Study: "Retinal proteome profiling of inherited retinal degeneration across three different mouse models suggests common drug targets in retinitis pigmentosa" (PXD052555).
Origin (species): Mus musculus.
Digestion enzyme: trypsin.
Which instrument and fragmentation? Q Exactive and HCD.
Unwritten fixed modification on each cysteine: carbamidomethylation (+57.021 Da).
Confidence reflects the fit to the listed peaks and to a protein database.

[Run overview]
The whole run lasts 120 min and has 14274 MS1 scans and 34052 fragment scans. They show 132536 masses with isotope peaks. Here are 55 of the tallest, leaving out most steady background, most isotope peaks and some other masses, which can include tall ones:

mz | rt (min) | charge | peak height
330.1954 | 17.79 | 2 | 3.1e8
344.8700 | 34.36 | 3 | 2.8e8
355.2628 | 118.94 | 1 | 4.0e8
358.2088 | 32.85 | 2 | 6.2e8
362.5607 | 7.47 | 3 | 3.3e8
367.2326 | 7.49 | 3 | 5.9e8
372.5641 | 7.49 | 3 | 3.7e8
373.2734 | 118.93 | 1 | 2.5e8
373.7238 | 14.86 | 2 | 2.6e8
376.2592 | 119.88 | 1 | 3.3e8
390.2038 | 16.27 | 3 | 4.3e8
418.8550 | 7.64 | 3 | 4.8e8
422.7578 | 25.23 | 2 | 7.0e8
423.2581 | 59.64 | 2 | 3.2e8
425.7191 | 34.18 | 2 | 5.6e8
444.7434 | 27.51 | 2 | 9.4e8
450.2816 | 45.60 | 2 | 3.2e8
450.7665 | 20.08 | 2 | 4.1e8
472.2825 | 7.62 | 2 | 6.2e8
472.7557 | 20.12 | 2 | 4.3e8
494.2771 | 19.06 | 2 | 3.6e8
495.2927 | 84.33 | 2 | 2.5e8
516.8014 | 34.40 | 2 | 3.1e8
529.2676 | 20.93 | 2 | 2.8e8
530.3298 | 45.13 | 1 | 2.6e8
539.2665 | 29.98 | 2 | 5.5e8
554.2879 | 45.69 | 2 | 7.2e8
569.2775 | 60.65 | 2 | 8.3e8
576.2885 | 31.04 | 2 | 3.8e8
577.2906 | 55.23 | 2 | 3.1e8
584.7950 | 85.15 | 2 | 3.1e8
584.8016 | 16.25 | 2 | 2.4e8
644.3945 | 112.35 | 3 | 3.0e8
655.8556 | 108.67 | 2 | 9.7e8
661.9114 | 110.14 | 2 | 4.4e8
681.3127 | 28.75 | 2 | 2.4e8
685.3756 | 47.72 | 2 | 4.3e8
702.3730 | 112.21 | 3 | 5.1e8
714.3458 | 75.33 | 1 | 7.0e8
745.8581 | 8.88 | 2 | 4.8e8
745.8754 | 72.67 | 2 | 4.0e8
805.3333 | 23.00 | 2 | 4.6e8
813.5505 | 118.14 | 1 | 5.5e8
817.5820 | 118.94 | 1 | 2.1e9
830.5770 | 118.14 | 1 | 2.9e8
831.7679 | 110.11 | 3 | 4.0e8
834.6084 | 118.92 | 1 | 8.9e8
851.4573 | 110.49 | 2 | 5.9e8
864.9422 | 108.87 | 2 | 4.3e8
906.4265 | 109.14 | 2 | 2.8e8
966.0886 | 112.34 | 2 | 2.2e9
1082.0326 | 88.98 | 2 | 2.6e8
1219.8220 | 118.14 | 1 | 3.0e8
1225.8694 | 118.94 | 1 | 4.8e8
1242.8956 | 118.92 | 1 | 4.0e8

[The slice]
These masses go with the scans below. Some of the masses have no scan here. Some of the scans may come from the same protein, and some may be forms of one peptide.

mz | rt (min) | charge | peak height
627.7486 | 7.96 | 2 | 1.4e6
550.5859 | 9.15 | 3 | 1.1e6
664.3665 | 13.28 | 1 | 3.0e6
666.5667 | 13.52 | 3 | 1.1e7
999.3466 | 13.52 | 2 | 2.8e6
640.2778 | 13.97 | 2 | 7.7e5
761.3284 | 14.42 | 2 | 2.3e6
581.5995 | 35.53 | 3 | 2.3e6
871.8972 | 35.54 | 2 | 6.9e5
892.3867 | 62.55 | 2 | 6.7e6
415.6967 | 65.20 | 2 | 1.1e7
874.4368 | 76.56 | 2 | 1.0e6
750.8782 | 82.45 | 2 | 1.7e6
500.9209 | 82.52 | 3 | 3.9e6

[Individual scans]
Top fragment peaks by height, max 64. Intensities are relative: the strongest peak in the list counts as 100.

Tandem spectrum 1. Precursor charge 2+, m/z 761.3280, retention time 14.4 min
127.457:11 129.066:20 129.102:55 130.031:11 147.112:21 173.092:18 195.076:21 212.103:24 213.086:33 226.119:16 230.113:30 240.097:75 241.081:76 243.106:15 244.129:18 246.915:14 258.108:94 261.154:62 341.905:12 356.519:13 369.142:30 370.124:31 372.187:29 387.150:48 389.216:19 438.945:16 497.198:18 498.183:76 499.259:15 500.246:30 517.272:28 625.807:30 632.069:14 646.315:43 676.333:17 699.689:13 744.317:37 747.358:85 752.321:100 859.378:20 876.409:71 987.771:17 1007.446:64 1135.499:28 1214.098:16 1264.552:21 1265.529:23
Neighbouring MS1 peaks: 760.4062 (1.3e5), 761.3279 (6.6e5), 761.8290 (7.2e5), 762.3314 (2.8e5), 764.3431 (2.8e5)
Peak assignments: 752.321 (p-H2O²⁺), 258.108 (b2), 747.358 (y6), 241.081 (b2-NH3), 498.183 (b4-NH3), 240.097 (b2-H2O), 876.409 (y7), 1007.446 (y8), 261.154 (y2), 129.102 (y1-H2O), 387.150 (b3), 646.315 (y5), 370.124 (b3-NH3), 230.113 (a2), 500.246 (y4-NH3), 369.142 (b3-H2O), 372.187 (y3-NH3), 517.272 (y4), 1135.499 (y9), 1264.552 (y10), 147.112 (y1), 859.378 (y7-NH3), 389.216 (y3), 497.198 (b4-H2O), 244.129 (y2-NH3), 499.259 (y4-H2O), 243.106 (QN internal)
Candidate sequences:
- QEEQMETEQQNK [near certain, 99%]

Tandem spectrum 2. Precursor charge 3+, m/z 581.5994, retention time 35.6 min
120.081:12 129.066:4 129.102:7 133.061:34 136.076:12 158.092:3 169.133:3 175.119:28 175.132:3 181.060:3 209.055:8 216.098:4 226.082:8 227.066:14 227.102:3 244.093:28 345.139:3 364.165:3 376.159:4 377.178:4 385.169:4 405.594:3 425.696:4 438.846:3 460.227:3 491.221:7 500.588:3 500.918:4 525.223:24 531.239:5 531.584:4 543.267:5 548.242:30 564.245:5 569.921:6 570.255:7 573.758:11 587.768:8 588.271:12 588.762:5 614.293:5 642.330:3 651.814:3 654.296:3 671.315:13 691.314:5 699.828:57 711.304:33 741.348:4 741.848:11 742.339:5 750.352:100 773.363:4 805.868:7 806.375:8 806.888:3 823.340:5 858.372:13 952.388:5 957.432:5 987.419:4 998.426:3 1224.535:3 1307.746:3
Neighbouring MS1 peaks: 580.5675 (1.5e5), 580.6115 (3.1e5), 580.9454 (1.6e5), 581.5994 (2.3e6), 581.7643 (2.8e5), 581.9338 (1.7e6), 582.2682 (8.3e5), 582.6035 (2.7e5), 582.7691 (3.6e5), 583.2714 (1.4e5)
Peak assignments: 750.352 (y13²⁺), 699.828 (y12²⁺), 711.304 (y6), 548.242 (y5), 175.119 (y1), 244.093 (b2), 227.066 (b2-NH3), 671.315 (y11²⁺), 858.372 (y7), 136.076 (immonium Y), 120.081 (immonium F), 806.375 (y14-NH3²⁺ iso1), 226.082 (b2-H2O), 805.868 (y14-NH3²⁺), 491.221 (y4), 691.314 (y12-NH3²⁺), 614.293 (y10²⁺), 957.432 (y8), 741.348 (y13-H2O²⁺), 385.169 (b7-NH3²⁺), 377.178 (y3), 216.098 (a2), 345.139 (b3), 158.092 (y1-NH3)
Candidate sequences:
- DQTGNNRVFYGNSDR [near certain, 99%]

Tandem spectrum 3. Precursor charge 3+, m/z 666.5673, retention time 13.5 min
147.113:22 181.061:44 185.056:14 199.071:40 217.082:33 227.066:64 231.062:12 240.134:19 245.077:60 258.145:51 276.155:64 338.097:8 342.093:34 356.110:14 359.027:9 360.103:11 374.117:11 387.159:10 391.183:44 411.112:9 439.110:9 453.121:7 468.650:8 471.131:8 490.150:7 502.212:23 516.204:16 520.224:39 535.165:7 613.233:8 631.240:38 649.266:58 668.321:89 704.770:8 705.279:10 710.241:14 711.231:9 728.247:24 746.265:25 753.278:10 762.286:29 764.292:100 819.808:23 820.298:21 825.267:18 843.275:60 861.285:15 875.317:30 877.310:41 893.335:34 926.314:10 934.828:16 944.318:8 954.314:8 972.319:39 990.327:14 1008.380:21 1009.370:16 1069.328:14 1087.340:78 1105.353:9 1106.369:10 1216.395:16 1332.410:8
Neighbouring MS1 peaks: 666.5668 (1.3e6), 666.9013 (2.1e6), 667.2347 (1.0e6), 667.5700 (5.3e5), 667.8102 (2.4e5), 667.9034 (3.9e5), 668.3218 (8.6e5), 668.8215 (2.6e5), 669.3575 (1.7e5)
Peak assignments: 764.292 (y6), 1087.340 (b9-H2O), 227.066 (b2-H2O), 276.155 (y2), 245.077 (b2), 843.275 (b7-H2O), 649.266 (y5), 258.145 (y2-H2O), 391.183 (y3), 877.310 (y14²⁺), 520.224 (y4), 972.319 (b8-H2O), 342.093 (b3-H2O), 893.335 (y7), 217.082 (a2), 875.317 (y7-H2O), 762.286 (y12²⁺), 746.265 (b6), 728.247 (b6-H2O), 502.212 (y4-H2O), 147.113 (y1), 1216.395 (b10-H2O), 934.828 (y15²⁺), 516.204 (DRDE internal), 861.285 (b7), 356.110 (EDE-H2O internal), 990.327 (b8), 231.062 (DD internal), 374.117 (EDE internal), 360.103 (b3), 926.314 (y15-NH3²⁺), 387.159 (DDR internal), 753.278 (y12-H2O²⁺), 1105.353 (b9), 704.770 (y11²⁺)
Candidate sequences:
- EDDDDRDEDEDEEDEK [near certain, 99%]

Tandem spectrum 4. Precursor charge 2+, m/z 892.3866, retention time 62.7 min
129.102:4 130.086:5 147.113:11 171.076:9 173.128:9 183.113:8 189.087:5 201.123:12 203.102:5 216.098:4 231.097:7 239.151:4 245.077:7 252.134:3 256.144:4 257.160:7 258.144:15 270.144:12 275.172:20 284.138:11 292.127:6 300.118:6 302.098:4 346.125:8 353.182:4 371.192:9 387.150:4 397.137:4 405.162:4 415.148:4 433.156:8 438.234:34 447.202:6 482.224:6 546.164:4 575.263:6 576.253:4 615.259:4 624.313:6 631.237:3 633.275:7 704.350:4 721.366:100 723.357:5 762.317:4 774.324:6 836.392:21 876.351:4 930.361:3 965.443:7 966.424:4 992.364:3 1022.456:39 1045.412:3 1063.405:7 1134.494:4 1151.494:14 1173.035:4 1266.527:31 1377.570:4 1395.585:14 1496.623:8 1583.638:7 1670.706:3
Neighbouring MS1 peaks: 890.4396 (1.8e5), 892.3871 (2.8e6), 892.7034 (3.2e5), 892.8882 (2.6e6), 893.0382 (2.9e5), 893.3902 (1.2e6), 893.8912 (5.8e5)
Peak assignments: 721.366 (y5), 1022.456 (y8), 438.234 (y3), 1266.527 (y10), 836.392 (y6), 275.172 (y2), 258.144 (y2-NH3), 1151.494 (y9), 1395.585 (y11), 270.144 (b3-H2O), 201.123 (b2), 284.138 (PW internal), 147.113 (y1), 371.192 (b4-H2O), 171.076 (ST-H2O internal), 173.128 (a2), 433.156 (STED internal), 346.125 (TED internal), 183.113 (b2-H2O), 1496.623 (y12), 245.077 (ED internal), 1063.405 (b10), 965.443 (y7), 1583.638 (y13), 231.097 (TE internal), 633.275 (b6), 257.160 (y2-H2O), 624.313 (y4), 575.263 (PWYQ internal), 447.202 (PWY internal), 292.127 (YQ internal), 189.087 (ST internal), 203.102 (TE-CO internal), 130.086 (y1-NH3), 1377.570 (y11-H2O), 129.102 (y1-H2O), 615.259 (b6-H2O), 405.162 (SSTE internal), 704.350 (y5-NH3), 576.253 (y9²⁺), 762.317 (b7), 256.144 (PW-CO internal), 302.098 (DEG internal), 1670.706 (y14), 930.361 (b9-H2O)
Candidate sequences:
- LSSTEDEGEDPWYQK [near certain, 99%]

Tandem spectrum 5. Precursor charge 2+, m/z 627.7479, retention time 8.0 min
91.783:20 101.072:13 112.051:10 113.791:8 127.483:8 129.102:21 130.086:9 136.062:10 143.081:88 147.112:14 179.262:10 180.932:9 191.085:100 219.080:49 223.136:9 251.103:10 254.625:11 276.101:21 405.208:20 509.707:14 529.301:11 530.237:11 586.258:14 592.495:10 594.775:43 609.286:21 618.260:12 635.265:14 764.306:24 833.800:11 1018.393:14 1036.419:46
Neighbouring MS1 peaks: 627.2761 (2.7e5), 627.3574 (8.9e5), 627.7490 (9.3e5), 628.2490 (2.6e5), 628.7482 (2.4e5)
Peak assignments: 191.085 (a2), 219.080 (b2), 1036.419 (y10), 764.306 (y7), 129.102 (y1-H2O), 276.101 (b3), 405.208 (y4), 635.265 (y6), 509.707 (y10-H2O²⁺), 147.112 (y1), 101.072 (immonium Q), 130.086 (y1-NH3)
Candidate sequences:
- SMGSQEDDSGNK [near certain, 99%]

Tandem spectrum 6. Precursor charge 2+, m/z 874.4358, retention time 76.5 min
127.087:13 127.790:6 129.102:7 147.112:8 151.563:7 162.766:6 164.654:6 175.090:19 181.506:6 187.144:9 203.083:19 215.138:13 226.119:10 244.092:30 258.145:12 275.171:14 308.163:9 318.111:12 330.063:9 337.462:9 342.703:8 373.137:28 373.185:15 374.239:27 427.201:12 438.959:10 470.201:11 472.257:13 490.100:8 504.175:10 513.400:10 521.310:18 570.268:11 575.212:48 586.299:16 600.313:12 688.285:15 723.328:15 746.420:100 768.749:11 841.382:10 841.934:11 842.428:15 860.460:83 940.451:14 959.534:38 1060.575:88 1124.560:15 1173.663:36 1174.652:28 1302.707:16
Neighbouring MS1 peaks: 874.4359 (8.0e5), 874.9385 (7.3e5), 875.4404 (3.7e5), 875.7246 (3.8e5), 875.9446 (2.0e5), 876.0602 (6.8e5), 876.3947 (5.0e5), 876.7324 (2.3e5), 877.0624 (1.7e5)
Peak assignments: 746.420 (y6), 1060.575 (y9), 860.460 (y7), 575.212 (b5), 959.534 (y8), 1173.663 (y10), 244.092 (DQ internal), 373.137 (DQE internal), 374.239 (y3), 175.090 (a2), 203.083 (b2), 521.310 (y4), 1302.707 (y11), 688.285 (b6), 373.185 (PQF internal), 275.171 (y2), 215.138 (IT internal), 472.257 (PQFV internal), 600.313 (PQFVQ internal), 318.111 (b3), 258.145 (y2-NH3), 226.119 (PQ internal), 504.175 (MDQE internal), 187.144 (IT-CO internal), 147.112 (y1), 129.102 (y1-H2O)
Candidate sequences:
- AMDQEITVNPQFVQK [near certain, 99%]

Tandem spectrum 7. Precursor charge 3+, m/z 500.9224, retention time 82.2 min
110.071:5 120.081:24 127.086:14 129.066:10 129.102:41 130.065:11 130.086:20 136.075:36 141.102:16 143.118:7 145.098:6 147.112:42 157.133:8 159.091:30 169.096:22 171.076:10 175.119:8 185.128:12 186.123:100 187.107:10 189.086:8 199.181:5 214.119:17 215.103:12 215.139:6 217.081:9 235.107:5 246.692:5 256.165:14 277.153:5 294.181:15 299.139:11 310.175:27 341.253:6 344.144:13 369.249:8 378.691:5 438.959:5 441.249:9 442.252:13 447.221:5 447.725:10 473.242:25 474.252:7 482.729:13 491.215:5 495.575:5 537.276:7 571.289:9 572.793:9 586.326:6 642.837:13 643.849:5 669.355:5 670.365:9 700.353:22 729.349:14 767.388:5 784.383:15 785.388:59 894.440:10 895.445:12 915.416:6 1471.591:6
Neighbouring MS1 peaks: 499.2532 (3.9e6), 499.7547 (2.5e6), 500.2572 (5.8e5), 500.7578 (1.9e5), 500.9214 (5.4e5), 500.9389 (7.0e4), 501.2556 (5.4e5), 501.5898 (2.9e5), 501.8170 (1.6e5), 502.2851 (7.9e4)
Peak assignments: 147.112 (y1), 129.102 (y1-H2O), 136.075 (immonium Y), 159.091 (immonium W), 310.175 (y2), 473.242 (y3), 700.353 (y10²⁺), 130.086 (y1-NH3), 729.349 (b6), 642.837 (y9²⁺), 217.081 (b2), 189.086 (a2), 586.326 (y4), 915.416 (b7)
Candidate sequences:
- TDERLNWIYYK [near certain, 99%]

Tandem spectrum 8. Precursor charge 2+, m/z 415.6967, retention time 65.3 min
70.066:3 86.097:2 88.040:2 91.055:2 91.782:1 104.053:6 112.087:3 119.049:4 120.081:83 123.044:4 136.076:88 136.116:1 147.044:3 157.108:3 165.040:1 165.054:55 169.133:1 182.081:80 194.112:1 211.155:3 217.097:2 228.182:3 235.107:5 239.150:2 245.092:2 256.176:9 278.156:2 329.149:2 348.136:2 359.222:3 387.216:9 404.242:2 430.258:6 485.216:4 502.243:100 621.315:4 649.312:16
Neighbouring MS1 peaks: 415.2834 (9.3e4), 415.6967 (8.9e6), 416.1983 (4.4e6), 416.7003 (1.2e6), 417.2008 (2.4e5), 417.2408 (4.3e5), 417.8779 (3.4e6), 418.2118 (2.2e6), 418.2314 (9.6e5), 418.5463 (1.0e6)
Peak assignments: 502.243 (y4), 104.053 (immonium M), 485.216 (y4-NH3), 329.149 (b3)
Candidate sequences:
- AQEM(+15.99)AHK [long shot, 30%]

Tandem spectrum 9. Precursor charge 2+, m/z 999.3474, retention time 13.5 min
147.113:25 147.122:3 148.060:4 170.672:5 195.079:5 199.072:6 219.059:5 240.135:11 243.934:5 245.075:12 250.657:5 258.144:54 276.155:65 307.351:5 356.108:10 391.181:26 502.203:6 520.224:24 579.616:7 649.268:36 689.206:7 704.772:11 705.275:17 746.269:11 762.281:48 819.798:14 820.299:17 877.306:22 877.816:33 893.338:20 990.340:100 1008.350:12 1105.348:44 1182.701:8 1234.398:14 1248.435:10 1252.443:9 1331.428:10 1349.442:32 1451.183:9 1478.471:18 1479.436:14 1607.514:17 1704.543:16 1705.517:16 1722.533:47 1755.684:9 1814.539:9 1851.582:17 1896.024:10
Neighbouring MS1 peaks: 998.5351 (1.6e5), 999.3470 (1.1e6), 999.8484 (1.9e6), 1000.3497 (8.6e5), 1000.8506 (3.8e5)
Same neutral mass as scan 3, in a different charge state and at about the same time. Shared peaks include scan 3's y2, y3, y4, y5, y7, y11²⁺, y12²⁺ and y14²⁺.
Peak assignments: 990.340 (b8), 276.155 (y2), 258.144 (y2-H2O), 762.281 (y12²⁺), 1722.533 (b14), 1105.348 (b9), 649.268 (y5), 1349.442 (b11), 391.181 (y3), 147.113 (y1), 520.224 (y4), 877.306 (y14²⁺), 893.338 (y7), 1478.471 (b12), 705.275 (y11²⁺ iso1), 1851.582 (b15), 820.299 (y13²⁺ iso1), 1607.514 (b13), 1705.517 (b14-NH3), 1704.543 (b14-H2O), 819.798 (y13²⁺), 1234.398 (b10), 245.075 (b2), 1008.350 (y8), 746.269 (b6), 704.772 (y11²⁺), 1331.428 (b11-H2O), 1252.443 (y10)
Candidate sequences:
- EDDDDRDEDEDEEDEK [near certain, 99%]

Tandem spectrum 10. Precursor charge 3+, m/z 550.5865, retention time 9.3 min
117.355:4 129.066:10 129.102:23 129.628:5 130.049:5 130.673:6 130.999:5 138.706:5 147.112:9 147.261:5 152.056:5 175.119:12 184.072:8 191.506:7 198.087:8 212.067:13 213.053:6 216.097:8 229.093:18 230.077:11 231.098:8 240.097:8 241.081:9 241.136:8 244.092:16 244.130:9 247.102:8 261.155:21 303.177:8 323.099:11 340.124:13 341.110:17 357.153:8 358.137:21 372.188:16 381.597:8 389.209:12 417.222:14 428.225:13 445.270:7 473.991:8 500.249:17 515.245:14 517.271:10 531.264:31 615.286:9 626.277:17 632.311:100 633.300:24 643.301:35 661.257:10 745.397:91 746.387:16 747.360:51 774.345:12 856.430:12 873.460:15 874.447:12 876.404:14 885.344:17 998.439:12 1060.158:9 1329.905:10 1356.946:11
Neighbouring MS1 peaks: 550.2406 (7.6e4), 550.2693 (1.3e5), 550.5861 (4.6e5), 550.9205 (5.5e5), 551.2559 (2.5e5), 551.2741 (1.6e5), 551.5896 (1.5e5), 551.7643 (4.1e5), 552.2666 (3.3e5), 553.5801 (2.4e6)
Against scan 1, this peptide measures about 128.10 Da heavier. Recurring here: that scan's y1, y2, y3, y4, y6 and y7. Shifted by that mass: scan 1's b3 to 515.245 (b4 here).
Peak assignments: 747.360 (y6), 643.301 (b5), 129.102 (y1-H2O), 261.155 (y2), 626.277 (b5-NH3), 500.249 (y4-NH3), 372.188 (y3-NH3), 876.404 (y7), 515.245 (b4), 389.209 (y3), 774.345 (b6), 517.271 (y4), 244.130 (y2-NH3), 147.112 (y1)
Candidate sequences:
- KQEEQMETEQQNK [near certain, 99%]

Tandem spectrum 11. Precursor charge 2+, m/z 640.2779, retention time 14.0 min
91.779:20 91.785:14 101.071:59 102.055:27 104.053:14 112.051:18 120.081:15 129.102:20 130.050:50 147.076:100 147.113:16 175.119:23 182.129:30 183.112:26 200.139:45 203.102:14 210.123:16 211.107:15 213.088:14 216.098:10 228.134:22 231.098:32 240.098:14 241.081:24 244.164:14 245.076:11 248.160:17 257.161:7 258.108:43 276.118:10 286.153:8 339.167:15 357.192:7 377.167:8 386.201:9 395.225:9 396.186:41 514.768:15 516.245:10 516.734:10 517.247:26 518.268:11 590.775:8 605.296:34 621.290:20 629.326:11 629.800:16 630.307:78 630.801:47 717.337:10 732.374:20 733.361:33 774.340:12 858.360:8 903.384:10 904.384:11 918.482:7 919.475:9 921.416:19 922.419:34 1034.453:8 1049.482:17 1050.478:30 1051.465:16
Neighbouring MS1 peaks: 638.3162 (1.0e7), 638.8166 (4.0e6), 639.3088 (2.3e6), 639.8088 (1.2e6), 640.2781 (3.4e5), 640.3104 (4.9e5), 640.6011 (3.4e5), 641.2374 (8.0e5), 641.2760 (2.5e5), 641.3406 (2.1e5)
Against scan 10, the neutral mass is about 370.20 Da lighter. Shared peaks include that scan's b6. Shifted by that mass: that scan's y4 to 147.076 (y1 here), y6 to 377.167 (y3 here).
Peak assignments: 147.076 (y1), 101.071 (immonium Q), 130.050 (y1-NH3), 258.108 (y2-H2O), 102.055 (immonium E), 104.053 (immonium M), 774.340 (b6), 904.384 (b7 iso1), 276.118 (y2), 903.384 (b7), 386.201 (b3), 377.167 (y3), 257.161 (b2)
Candidate sequences:
- KQEEQMETEQ [near certain, 99%]

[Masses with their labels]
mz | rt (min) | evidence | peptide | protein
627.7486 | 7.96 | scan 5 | SMGSQEDDSGNK | Cops3
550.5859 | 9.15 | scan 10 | KQEEQMETEQQNK | Psip1
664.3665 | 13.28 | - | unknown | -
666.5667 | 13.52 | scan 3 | EDDDDRDEDEDEEDEK | Calr
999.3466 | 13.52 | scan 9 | EDDDDRDEDEDEEDEK | Calr
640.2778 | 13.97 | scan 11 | KQEEQMETEQ | Psip1
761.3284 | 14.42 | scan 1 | QEEQMETEQQNK | Psip1
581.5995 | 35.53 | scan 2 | DQTGNNRVFYGNSDR | Rs1
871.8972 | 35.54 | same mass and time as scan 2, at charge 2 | DQTGNNRVFYGNSDR | Rs1
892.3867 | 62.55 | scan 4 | LSSTEDEGEDPWYQK | Rs1
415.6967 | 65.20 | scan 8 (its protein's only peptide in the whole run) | AQEM(+15.99)AHK (only a guess) | Zfp267, if the peptide is right (rests on one peptide)
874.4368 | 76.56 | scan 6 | AMDQEITVNPQFVQK | Cops3
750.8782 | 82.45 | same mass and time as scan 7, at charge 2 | TDERLNWIYYK | Rs1
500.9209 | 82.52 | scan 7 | TDERLNWIYYK | Rs1

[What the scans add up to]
- Scans 1, 10 and 11: 3 peptides of PC4 and SFRS1-interacting protein (Psip1, Q99JF8). These scans cover residues 315-327 of its 528 residues.
- Scans 2, 4 and 7: 3 peptides of Retinoschisin (Rs1, Q9Z1L4). These scans cover residues 22-36 and 157-182 of its 224 residues.
- Scans 5 and 6: 2 peptides of COP9 signalosome complex subunit 3 (Cops3, O88543). These scans cover residues 392-418 of its 423 residues.